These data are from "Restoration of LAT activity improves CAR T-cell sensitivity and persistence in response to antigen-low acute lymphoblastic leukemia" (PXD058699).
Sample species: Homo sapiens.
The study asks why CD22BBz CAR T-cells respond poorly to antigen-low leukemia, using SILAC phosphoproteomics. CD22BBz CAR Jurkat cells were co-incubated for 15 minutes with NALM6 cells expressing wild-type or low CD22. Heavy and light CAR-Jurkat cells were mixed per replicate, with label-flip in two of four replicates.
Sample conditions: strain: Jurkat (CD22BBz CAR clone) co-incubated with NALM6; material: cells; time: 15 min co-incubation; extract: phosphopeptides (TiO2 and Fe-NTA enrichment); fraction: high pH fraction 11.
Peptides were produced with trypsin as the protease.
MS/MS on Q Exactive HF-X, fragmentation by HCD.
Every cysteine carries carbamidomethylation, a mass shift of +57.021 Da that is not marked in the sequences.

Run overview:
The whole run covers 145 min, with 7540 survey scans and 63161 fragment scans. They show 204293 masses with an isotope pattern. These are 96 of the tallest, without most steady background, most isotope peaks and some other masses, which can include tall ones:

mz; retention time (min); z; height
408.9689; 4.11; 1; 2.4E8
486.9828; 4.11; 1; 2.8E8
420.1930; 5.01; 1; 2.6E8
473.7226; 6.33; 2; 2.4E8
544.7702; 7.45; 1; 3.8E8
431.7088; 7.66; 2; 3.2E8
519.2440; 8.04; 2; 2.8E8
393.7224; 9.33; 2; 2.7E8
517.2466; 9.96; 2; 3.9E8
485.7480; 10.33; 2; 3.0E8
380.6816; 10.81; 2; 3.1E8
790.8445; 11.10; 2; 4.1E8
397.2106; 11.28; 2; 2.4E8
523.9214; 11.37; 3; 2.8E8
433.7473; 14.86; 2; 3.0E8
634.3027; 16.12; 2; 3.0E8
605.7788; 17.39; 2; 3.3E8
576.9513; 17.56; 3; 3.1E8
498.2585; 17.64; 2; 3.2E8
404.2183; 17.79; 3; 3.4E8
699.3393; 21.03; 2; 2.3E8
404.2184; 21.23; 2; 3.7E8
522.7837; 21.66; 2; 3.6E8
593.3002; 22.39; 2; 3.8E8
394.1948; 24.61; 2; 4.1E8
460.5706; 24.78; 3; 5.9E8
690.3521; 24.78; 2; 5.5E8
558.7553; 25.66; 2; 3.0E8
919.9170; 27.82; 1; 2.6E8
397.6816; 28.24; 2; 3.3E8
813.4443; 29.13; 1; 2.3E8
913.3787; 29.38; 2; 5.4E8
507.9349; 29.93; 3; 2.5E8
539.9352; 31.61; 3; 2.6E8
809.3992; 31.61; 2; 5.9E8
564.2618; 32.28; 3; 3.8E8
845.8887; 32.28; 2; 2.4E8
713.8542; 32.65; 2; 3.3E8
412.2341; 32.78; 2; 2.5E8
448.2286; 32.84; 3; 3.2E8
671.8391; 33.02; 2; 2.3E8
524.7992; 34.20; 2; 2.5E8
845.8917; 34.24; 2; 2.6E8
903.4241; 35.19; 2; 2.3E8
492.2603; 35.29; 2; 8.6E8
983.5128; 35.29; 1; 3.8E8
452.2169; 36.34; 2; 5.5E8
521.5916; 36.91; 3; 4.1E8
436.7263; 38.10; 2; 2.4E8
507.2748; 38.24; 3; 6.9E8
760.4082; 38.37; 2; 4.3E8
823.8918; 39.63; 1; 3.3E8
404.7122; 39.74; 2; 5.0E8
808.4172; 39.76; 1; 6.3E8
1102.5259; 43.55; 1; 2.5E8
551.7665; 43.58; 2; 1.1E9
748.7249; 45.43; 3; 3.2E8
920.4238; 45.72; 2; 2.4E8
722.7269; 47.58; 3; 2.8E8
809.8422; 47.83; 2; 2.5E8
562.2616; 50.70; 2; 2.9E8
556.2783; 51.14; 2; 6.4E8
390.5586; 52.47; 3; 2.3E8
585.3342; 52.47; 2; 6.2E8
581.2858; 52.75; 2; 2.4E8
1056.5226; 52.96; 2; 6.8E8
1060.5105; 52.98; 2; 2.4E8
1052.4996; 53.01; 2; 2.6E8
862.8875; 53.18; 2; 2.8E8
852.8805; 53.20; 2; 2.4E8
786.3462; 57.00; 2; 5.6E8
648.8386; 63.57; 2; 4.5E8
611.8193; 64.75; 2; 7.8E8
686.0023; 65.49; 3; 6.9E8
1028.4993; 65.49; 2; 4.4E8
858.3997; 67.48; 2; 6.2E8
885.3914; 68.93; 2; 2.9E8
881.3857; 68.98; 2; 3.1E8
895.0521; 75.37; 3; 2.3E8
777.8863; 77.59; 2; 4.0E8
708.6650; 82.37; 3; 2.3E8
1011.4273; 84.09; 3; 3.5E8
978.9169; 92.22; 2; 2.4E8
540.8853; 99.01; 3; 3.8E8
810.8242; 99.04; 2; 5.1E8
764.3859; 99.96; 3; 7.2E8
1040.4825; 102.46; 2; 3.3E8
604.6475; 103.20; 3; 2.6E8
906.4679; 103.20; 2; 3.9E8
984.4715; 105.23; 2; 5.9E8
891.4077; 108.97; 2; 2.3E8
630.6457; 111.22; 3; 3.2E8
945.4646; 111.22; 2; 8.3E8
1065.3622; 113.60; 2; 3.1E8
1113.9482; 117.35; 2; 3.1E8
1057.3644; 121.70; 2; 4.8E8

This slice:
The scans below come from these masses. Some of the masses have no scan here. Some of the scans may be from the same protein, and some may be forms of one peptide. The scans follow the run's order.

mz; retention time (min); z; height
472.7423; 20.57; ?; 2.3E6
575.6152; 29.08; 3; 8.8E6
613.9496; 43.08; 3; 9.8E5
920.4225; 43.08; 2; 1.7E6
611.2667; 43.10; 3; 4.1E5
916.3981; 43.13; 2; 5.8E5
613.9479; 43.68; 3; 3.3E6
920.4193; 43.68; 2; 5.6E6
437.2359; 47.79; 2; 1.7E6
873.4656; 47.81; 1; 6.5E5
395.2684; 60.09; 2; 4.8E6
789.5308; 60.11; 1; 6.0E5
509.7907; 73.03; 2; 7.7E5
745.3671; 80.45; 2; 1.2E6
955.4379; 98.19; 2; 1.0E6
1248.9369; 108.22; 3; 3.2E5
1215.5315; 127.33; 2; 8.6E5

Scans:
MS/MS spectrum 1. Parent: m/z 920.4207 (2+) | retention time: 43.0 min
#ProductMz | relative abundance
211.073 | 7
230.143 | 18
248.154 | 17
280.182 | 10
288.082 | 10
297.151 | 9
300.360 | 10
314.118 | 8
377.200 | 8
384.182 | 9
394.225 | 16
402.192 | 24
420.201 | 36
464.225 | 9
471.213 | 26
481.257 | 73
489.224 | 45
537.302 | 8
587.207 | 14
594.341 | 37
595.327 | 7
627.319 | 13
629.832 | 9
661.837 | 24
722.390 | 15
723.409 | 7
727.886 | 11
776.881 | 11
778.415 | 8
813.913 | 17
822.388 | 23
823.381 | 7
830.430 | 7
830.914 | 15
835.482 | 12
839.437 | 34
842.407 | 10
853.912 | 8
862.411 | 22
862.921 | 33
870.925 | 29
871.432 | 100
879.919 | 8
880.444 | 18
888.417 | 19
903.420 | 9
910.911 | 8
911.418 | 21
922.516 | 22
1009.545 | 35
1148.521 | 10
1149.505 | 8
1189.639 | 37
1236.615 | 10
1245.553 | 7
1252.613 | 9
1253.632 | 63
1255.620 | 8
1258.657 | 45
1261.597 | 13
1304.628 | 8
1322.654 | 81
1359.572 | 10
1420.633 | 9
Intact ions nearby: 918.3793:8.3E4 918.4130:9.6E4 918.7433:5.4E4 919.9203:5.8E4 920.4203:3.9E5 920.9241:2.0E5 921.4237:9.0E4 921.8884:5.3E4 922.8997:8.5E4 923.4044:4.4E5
Top hit: DGDK[Label:2H(4)]S[Phospho]PM[Oxidation]SSLQISNEK[Label:2H(4)]
How sure: very strong, 99%
Lower-ranked matches: n/a
Explained peaks:
- precursor-H3PO4++, 871.432
- y12-H3PO4, 1322.654
- y4, 481.257
- y11, 1253.632
- b5-H3PO4, 489.224
- y11-CH4SO, 1189.639
- y5, 594.341
- b4, 420.201
- y9, 1009.545
- y12-H3PO4++, 661.837
- b4-H2O, 402.192
- y8, 922.516
- precursor-H2O++, 911.418
- precursor-CH4SO++, 888.417
- internal-DK[Label:2H(4)], 248.154
- y15-H3PO4++, 813.913
- y3, 394.225
- y6, 722.390
- b5, 587.207
- y11++, 627.319
- b12-H3PO4, 1261.597
- y7, 835.482
- y13++, 776.881
- y13-H3PO4++, 727.886
- b12, 1359.572
- y2, 280.182
- y11-NH3, 1236.615
- b11-H3PO4, 1148.521
- b3, 288.082
- y4-NH3, 464.225
- y12, 1420.633
- y3-NH3, 377.200
- y15-H2O++, 853.912

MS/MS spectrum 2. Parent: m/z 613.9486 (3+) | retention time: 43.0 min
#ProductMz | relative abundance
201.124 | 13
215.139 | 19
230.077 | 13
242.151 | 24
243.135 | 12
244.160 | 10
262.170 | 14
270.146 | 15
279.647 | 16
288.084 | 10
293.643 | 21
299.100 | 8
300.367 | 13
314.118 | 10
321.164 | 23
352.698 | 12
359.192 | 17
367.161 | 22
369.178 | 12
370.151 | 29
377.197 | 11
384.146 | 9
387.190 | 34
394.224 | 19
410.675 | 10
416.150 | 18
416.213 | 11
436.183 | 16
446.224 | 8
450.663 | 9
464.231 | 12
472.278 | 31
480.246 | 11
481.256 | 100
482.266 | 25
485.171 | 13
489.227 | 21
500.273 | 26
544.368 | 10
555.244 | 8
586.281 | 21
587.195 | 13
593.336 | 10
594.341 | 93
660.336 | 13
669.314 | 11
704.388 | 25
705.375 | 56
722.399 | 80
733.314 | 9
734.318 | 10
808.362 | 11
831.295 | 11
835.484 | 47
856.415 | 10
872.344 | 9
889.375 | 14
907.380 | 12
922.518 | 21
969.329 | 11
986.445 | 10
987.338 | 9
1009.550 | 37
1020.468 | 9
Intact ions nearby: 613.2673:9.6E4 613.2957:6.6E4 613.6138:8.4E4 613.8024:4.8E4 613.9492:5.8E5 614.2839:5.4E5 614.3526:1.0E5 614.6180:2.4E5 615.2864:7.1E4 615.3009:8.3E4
Same neutral mass as scan 1, at another charge and at about the same time. Recurring here: that scan's b3, y3, y4, y5, y6, y7, y8 and y9.
Top hit: DGDK[Label:2H(4)]S[Phospho]PM[Oxidation]SSLQISNEK[Label:2H(4)]
How sure: very strong, 99%
Lower-ranked matches: n/a
Explained peaks:
- y4, 481.256
- y5, 594.341
- y6, 722.399
- y6-NH3, 705.375
- y7, 835.484
- y9, 1009.550
- y6-H2O, 704.388
- internal-LQ, 242.151
- b7-H3PO4++, 367.161
- b6-H3PO4, 586.281
- b5-H3PO4, 489.227
- y8, 922.518
- b6-H3PO4++, 293.643
- y3, 394.224
- b7++, 416.150
- y2-H2O, 262.170
- internal-SL, 201.124
- b9-H3PO4, 907.380
- y6-H2O++, 352.698
- y4-NH3, 464.231
- internal-SSLQ, 416.213
- y3-NH3, 377.197
- b7, 831.295
- b3, 288.084
- b8-H3PO4++, 410.675
- b9-H2O, 987.338
- b10-H3PO4, 1020.468
- b8-H2O++, 450.663
- b7-H3PO4, 733.314

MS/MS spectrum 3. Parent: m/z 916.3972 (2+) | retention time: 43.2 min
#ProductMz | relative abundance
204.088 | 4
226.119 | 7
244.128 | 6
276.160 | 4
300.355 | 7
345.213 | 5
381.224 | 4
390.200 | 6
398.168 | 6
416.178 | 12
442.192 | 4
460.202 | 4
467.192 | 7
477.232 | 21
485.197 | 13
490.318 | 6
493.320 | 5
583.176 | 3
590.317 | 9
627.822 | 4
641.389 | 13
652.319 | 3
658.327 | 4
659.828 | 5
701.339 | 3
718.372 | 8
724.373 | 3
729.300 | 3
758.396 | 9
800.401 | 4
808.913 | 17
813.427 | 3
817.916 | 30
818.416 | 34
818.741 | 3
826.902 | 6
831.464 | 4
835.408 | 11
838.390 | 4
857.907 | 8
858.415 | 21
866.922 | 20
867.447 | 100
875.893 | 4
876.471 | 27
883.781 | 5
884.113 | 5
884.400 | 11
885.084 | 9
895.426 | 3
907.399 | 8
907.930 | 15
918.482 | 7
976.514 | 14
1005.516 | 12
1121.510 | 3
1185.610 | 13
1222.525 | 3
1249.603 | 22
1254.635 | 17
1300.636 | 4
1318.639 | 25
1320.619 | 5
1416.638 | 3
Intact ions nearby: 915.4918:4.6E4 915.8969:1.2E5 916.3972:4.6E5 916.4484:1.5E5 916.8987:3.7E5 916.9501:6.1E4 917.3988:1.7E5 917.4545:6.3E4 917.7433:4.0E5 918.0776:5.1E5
Top hit: DGDKS[Phospho]PM[Oxidation]SSLQISNEK
How sure: very strong, 99%
Lower-ranked matches: n/a
Explained peaks:
- y12-H3PO4, 1318.639
- y11, 1249.603
- y4, 477.232
- b5-H3PO4, 485.197
- y11-CH4SO, 1185.610
- b4, 416.178
- y9, 1005.516
- precursor-CH4SO++, 884.400
- y5, 590.317
- precursor-H2O++, 907.399
- y6, 718.372
- y8, 918.482
- b4-H2O, 398.168
- y3, 390.200
- y12-H3PO4++, 659.828
- y4-NH3, 460.202
- y7, 831.464
- y2, 276.160
- b5, 583.176
- y6-NH3, 701.339
- b7-H3PO4, 729.300

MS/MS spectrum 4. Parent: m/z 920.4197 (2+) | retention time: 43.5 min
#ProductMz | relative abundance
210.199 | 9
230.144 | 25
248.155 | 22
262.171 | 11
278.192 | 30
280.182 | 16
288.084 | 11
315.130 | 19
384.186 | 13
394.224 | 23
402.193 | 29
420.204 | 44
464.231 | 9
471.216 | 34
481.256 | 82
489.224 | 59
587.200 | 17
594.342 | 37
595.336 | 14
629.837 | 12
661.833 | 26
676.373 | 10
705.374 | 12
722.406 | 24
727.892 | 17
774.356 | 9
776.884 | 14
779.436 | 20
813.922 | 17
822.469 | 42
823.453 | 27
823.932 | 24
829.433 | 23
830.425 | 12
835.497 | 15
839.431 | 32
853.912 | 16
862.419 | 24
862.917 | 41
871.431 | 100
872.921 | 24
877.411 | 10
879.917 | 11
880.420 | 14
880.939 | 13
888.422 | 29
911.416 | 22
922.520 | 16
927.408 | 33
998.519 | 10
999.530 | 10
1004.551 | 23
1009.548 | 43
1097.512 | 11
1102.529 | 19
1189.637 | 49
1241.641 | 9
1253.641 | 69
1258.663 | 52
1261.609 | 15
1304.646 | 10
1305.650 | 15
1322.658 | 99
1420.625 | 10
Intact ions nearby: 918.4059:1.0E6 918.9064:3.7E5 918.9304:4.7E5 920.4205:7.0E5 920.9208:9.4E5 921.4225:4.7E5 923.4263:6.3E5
Same neutral mass as scan 2, at another charge. The peaks in common include scan 2's b3, y3, y4, y5, y6, y7, y8 and y9.
Top hit: DGDK[Label:2H(4)]S[Phospho]PM[Oxidation]SSLQISNEK[Label:2H(4)]
How sure: very strong, 99%
Lower-ranked matches: n/a
Explained peaks:
- precursor-H3PO4++, 871.431
- y12-H3PO4, 1322.658
- y4, 481.256
- y11, 1253.641
- b5-H3PO4, 489.224
- y11-CH4SO, 1189.637
- b4, 420.204
- y9, 1009.548
- y15++, 862.917
- y5, 594.342
- precursor-CH4SO++, 888.422
- b4-H2O, 402.193
- y12-H3PO4++, 661.833
- y6, 722.406
- y3, 394.224
- precursor-H2O++, 911.416
- internal-DK[Label:2H(4)], 248.155
- y15-H3PO4++, 813.922
- b5, 587.200
- y13-H3PO4++, 727.892
- y8, 922.520
- y2, 280.182
- y15-H2O++, 853.912
- b12-H3PO4, 1261.609
- y7, 835.497
- y13++, 776.884
- y6-NH3, 705.374
- y2-H2O, 262.171
- b3, 288.084
- y12, 1420.625
- y4-NH3, 464.231

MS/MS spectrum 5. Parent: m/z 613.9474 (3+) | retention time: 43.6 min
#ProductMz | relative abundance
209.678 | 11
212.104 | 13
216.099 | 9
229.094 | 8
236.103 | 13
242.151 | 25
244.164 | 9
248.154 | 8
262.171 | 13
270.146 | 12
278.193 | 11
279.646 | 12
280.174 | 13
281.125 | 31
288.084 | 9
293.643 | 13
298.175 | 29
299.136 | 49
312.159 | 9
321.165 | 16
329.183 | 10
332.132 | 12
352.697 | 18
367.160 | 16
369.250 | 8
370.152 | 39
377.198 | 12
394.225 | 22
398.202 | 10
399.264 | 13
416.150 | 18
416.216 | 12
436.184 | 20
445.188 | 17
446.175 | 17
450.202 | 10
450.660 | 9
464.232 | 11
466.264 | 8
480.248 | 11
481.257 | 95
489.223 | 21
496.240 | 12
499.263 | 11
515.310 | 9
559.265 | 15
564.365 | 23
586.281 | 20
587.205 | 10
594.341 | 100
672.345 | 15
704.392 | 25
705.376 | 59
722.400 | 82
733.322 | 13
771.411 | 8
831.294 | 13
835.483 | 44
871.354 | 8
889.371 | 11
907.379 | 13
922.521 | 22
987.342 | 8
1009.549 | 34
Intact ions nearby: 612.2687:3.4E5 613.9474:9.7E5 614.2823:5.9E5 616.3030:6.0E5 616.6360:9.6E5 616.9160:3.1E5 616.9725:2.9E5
Same precursor as scan 2. The peaks in common include that scan's b7++, y3, y4, y5, y6, y7, y8 and y9.
Top hit: DGDK[Label:2H(4)]S[Phospho]PM[Oxidation]SSLQISNEK[Label:2H(4)]
How sure: very strong, 99%
Lower-ranked matches: n/a
Explained peaks:
- y5, 594.341
- y4, 481.257
- y6, 722.400
- y6-NH3, 705.376
- y7, 835.483
- y9, 1009.549
- y6-H2O, 704.392
- internal-LQ, 242.151
- y8, 922.521
- y3, 394.225
- b5-H3PO4, 489.223
- b6-H3PO4, 586.281
- b7++, 416.150
- y6-H2O++, 352.697
- b7-H3PO4++, 367.160
- b7, 831.294
- y2-H2O, 262.171
- b7-H3PO4, 733.322
- b9-H3PO4, 907.379
- b6-H3PO4++, 293.643
- internal-SSLQ, 416.216
- y3-NH3, 377.198
- y4-NH3, 464.232
- b5, 587.205
- internal-SLQ, 329.183
- b8-H2O++, 450.660
- b3, 288.084
- b9-H2O, 987.342
- internal-DK[Label:2H(4)], 248.154

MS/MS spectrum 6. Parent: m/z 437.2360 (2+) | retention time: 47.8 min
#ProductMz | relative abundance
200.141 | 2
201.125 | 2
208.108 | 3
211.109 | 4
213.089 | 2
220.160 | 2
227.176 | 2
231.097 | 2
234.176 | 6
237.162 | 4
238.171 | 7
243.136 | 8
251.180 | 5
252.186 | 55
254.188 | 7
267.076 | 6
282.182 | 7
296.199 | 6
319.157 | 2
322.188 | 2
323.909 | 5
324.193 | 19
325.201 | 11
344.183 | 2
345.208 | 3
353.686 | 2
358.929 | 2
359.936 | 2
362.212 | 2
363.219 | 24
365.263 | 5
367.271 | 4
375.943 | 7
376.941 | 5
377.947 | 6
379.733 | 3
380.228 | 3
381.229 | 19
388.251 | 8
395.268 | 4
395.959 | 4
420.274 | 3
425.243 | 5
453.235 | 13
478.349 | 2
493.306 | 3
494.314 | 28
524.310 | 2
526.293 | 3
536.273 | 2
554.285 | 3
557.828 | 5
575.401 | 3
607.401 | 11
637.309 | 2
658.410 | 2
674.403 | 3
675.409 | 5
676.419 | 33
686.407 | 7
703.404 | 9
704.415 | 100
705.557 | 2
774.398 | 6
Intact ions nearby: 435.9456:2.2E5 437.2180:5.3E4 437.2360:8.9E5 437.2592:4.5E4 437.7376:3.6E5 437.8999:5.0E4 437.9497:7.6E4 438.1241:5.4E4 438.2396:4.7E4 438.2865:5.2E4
Top hit: VS[Phospho]IIETK[Label:2H(4)]
How sure: very strong, 99%
Lower-ranked matches: n/a
Explained peaks:
- y2, 252.186
- y6-H3PO4, 676.419
- y4, 494.314
- y3-H2O, 363.219
- y3, 381.229
- y5, 607.401
- precursor-H3PO4++, 388.251
- b3-H3PO4, 282.182
- b2, 267.076
- y2-H2O, 234.176
- y6, 774.398
- b4-H3PO4, 395.268
- b5-H3PO4, 524.310
- internal-IET, 344.183

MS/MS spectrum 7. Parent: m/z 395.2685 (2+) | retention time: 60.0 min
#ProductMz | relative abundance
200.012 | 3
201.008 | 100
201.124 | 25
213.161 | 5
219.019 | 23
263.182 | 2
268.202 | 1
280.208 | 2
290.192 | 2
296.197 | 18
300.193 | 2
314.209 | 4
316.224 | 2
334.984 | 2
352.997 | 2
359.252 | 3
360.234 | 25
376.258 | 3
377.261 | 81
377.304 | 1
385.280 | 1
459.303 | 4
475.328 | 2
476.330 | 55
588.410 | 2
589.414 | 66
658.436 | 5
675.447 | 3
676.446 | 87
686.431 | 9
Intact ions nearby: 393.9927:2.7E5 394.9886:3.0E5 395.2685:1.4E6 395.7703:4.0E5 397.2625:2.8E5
Top hit: LSIVPVR[Label:13C(6)]
How sure: very strong, 99%
Lower-ranked matches: n/a
Explained peaks:
- y6, 676.446
- y3, 377.261
- y5, 589.414
- y4, 476.330
- b2, 201.124
- y3-NH3, 360.234
- b3-H2O, 296.197
- y6-H2O, 658.436
- internal-IV, 213.161
- y4-NH3, 459.303
- b3, 314.209
- y3-H2O, 359.252
- y2-NH3, 263.182
- internal-SIV, 300.193
- y2, 280.208

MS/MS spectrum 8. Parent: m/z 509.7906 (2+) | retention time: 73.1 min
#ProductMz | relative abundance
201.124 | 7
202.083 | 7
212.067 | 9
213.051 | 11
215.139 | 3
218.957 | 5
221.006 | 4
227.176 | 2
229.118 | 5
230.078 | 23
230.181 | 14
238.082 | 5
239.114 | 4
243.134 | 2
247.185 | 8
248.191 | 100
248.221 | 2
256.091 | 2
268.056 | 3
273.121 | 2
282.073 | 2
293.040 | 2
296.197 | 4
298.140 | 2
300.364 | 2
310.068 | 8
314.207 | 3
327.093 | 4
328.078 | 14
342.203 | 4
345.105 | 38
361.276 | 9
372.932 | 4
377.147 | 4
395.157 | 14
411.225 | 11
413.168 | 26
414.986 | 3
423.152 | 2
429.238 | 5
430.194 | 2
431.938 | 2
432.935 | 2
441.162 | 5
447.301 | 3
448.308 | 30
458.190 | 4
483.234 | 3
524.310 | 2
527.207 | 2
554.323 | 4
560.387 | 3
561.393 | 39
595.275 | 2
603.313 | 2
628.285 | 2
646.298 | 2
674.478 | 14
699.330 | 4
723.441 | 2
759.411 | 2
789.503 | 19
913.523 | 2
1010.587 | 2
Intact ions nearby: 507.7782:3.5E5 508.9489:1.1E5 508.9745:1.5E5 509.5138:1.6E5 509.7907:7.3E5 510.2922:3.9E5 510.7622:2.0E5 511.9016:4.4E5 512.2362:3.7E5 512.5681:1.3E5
Top hit: DNDLISLPK[Label:2H(4)]
How sure: very strong, 99%
Lower-ranked matches: n/a
Explained peaks:
- y2, 248.191
- y5, 561.393
- b3, 345.105
- y4, 448.308
- b2, 230.078
- y7, 789.503
- b3-NH3, 328.078
- y2-H2O, 230.181
- y6, 674.478
- b2-NH3, 213.051
- y3, 361.276
- b2-H2O, 212.067
- internal-IS, 201.124
- a2, 202.083
- internal-DL, 229.118
- b4-NH3, 441.162
- internal-DLIS, 429.238
- internal-LIS-H2O, 296.197
- b3-H2O, 327.093
- b4, 458.190
- internal-DLI, 342.203
- internal-LIS, 314.207
- a4, 430.194
- internal-LI, 227.176

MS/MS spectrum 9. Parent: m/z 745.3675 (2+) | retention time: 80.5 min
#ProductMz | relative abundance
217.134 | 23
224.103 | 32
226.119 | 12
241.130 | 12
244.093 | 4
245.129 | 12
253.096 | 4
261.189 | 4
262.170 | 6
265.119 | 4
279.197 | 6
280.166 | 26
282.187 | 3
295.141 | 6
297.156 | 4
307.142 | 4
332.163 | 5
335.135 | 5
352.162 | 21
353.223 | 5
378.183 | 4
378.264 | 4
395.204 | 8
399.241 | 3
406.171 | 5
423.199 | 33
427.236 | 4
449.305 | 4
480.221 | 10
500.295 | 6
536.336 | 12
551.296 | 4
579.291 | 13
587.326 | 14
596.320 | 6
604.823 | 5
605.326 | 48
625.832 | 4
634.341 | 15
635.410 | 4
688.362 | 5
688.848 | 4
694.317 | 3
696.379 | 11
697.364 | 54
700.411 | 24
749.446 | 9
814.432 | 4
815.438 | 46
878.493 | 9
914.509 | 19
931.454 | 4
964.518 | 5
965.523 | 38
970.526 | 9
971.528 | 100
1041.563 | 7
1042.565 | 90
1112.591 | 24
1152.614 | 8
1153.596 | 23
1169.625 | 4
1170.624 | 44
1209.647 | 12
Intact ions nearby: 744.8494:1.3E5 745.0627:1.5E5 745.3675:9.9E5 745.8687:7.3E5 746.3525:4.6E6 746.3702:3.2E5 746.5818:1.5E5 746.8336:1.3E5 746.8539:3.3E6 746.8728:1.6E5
Top hit: S[Phospho]LPFSENVSAVQK[Label:2H(4)]
How sure: very strong, 99%
Lower-ranked matches: n/a
Explained peaks:
- y11++, 605.326
- y9, 965.523
- b3-H3PO4, 280.166
- y10, 1112.591
- y11, 1209.647
- y5, 536.336
- precursor-H3PO4++, 696.379
- y8, 878.493
- y7, 749.446
- y11-H2O++, 596.320
- y2, 279.197
- y2-NH3, 262.170
- internal-PFS, 332.163
- y3, 378.264
- y6, 635.410
- b4-H3PO4, 427.236
- a2, 253.096
- y4, 449.305
- y2-H2O, 261.189

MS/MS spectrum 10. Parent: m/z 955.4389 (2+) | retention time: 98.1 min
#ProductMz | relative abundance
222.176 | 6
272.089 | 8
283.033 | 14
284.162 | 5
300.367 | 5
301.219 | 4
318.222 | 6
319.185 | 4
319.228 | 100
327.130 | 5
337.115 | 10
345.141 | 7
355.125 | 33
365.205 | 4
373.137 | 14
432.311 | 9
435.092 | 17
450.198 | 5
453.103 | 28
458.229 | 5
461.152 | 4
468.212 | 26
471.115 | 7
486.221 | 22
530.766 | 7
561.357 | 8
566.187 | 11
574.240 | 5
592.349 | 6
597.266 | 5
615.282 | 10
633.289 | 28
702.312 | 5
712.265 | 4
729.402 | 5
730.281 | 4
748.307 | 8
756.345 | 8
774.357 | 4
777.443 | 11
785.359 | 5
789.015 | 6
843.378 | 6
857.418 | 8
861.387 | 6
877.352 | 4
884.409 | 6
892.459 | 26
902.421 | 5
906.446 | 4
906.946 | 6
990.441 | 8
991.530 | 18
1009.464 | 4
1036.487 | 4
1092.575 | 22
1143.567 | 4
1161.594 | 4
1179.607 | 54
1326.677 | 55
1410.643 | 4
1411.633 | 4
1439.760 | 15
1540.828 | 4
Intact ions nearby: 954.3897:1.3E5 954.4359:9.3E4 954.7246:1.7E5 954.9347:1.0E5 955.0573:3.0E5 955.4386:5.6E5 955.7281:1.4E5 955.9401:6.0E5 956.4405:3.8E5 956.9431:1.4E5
Top hit: S[Phospho]DSTLFSTVDTDEIPAK[Label:2H(4)]
How sure: strong, 85%
Lower-ranked matches: SDS[Phospho]TLFSTVDTDEIPAK[Label:2H(4)] (very weak, 15%)
Explained peaks (first sequence):
- y3, 319.228
- y12, 1326.677
- y11, 1179.607
- b6-H3PO4, 633.289
- b4-H2O, 453.103
- y8, 892.459
- b5-H3PO4, 486.221
- y10, 1092.575
- y9, 991.530
- y13, 1439.760
- b4-H3PO4, 373.137
- b2, 283.033
- b5-H2O, 566.187
- y4, 432.311
- y5, 561.357
- b3-H3PO4, 272.089
- b4, 471.115
- y2, 222.176
- precursor-H3PO4++ 13C, 906.946
- internal-DTDE, 461.152
- y3-H2O, 301.219
- precursor-H3PO4++, 906.446
- y11-H2O, 1161.594

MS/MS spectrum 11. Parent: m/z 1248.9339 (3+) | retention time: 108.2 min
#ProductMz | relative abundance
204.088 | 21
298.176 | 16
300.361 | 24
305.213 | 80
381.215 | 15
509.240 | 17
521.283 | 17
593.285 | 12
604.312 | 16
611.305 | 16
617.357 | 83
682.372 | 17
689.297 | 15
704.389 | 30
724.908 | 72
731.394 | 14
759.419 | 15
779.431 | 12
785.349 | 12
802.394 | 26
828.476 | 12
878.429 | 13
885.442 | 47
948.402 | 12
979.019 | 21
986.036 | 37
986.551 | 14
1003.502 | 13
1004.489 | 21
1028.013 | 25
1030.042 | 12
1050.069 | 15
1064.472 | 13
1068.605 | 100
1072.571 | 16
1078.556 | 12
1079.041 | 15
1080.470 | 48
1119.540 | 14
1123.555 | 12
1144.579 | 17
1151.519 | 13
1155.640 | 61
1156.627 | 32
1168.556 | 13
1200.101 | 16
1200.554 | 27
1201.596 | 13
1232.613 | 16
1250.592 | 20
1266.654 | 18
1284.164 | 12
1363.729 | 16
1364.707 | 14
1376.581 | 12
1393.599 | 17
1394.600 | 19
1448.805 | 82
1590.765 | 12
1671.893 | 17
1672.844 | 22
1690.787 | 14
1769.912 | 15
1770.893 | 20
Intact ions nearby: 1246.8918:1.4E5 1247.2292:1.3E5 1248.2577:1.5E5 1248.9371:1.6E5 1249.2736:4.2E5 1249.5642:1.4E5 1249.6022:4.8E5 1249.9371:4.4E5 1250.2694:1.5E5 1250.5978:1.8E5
Top hit: AMVADNSLYDPESPVTPSTPGS[Phospho]PPVSPGPLSPGGTPGK[Label:2H(4)]
How sure: strong, 90%
Lower-ranked matches: n/a
Explained peaks:
- y12, 1068.605
- y7, 617.357
- y16, 1448.805
- y3, 305.213
- y16++, 724.908
- y13, 1155.640
- b10, 1080.470
- y19++, 885.442
- y8, 704.389
- y22++, 1028.013
- y18, 1672.844
- y22-H3PO4++, 979.019
- b13 13C, 1394.600
- b13, 1393.599
- y19-H3PO4, 1671.893
- internal-PVT, 298.176
- internal-PESPVT, 611.305
- y17-H3PO4++, 759.419
- b7, 689.297
- internal-PPVS, 381.215
- b16, 1690.787
- b8-NH3, 785.349
- b13-NH3, 1376.581
- y28-H3PO4++, 1284.164

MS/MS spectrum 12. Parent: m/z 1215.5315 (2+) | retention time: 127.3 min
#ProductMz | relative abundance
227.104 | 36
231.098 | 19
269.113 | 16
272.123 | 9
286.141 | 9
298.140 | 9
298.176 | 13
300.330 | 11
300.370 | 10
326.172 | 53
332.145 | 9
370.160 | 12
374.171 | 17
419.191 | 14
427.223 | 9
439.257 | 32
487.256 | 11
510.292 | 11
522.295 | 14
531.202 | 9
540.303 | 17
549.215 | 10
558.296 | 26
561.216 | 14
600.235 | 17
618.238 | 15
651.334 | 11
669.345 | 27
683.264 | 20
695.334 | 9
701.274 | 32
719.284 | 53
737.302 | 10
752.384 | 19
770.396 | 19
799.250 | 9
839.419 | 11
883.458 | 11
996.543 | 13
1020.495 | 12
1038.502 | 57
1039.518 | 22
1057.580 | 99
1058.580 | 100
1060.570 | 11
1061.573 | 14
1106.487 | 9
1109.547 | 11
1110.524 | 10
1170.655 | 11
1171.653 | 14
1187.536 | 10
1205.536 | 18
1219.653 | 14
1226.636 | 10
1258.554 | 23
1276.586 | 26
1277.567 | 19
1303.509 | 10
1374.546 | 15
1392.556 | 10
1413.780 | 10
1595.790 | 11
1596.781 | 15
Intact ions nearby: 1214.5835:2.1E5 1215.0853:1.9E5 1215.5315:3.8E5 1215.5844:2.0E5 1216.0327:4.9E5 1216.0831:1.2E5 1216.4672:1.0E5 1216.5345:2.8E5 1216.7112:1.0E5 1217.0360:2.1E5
Top hit: TSTFCGT[Phospho]PEFLAPEVLTETSY
How sure: moderate, 70%
Lower-ranked matches: TS[Phospho]TFCGTPEFLAPEVLTETSY (very weak, 10%); TST[Phospho]FCGTPEFLAPEVLTETSY (very weak, 5%)
Explained peaks (first sequence):
- y9, 1038.502
- y2, 269.113
- y14 13C, 1596.781
- b12-H2O, 1374.546
- b4-H2O, 419.191
- y9-H2O, 1020.495
- y3, 370.160
- y14, 1595.790
- y10, 1109.547
- b11-H2O, 1303.509
- b7-H3PO4, 737.302
- b12, 1392.556
- b3-H2O, 272.123
- y6-H2O, 695.334

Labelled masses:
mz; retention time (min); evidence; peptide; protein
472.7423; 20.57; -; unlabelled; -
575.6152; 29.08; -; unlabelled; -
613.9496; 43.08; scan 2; DGDK[Label:2H(4)]S[Phospho]PM[Oxidation]SSLQISNEK[Label:2H(4)]; DAXX
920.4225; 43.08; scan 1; DGDK[Label:2H(4)]S[Phospho]PM[Oxidation]SSLQISNEK[Label:2H(4)]; DAXX
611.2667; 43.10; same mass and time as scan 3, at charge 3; DGDKS[Phospho]PM[Oxidation]SSLQISNEK; DAXX
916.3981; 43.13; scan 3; DGDKS[Phospho]PM[Oxidation]SSLQISNEK; DAXX
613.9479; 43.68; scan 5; DGDK[Label:2H(4)]S[Phospho]PM[Oxidation]SSLQISNEK[Label:2H(4)]; DAXX
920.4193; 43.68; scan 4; DGDK[Label:2H(4)]S[Phospho]PM[Oxidation]SSLQISNEK[Label:2H(4)]; DAXX
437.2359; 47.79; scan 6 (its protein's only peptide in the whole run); VS[Phospho]IIETK[Label:2H(4)]; SENP2 (rests on one peptide)
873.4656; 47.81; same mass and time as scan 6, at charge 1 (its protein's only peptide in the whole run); VS[Phospho]IIETK[Label:2H(4)]; SENP2 (rests on one peptide)
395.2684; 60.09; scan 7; LSIVPVR[Label:13C(6)]; RPS2
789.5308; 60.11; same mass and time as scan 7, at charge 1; LSIVPVR[Label:13C(6)]; RPS2
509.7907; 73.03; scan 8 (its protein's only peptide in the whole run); DNDLISLPK[Label:2H(4)]; RSU1 (rests on one peptide)
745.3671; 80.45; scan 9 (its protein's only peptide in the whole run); S[Phospho]LPFSENVSAVQK[Label:2H(4)]; PKN2 (rests on one peptide)
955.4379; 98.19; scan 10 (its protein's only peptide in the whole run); S[Phospho]DSTLFSTVDTDEIPAK[Label:2H(4)] (site uncertain); SENP2 (rests on one peptide)
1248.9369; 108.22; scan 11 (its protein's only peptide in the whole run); AMVADNSLYDPESPVTPSTPGS[Phospho]PPVSPGPLSPGGTPGK[Label:2H(4)]; RELL1 (rests on one peptide)
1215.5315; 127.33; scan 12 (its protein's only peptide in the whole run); TSTFCGT[Phospho]PEFLAPEVLTETSY (site uncertain); PKN2 (rests on one peptide)

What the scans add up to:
- Scans 6 and 10: 2 peptides of Sentrin-specific protease 2 (SENP2, Q9HC62). These scans cover residues 32-48 and 343-349 of its 589 residues.
- Scans 9 and 12: 2 peptides of Serine/threonine-protein kinase N2 (PKN2, Q16513). These scans cover residues 21-33 and 814-834 of its 984 residues.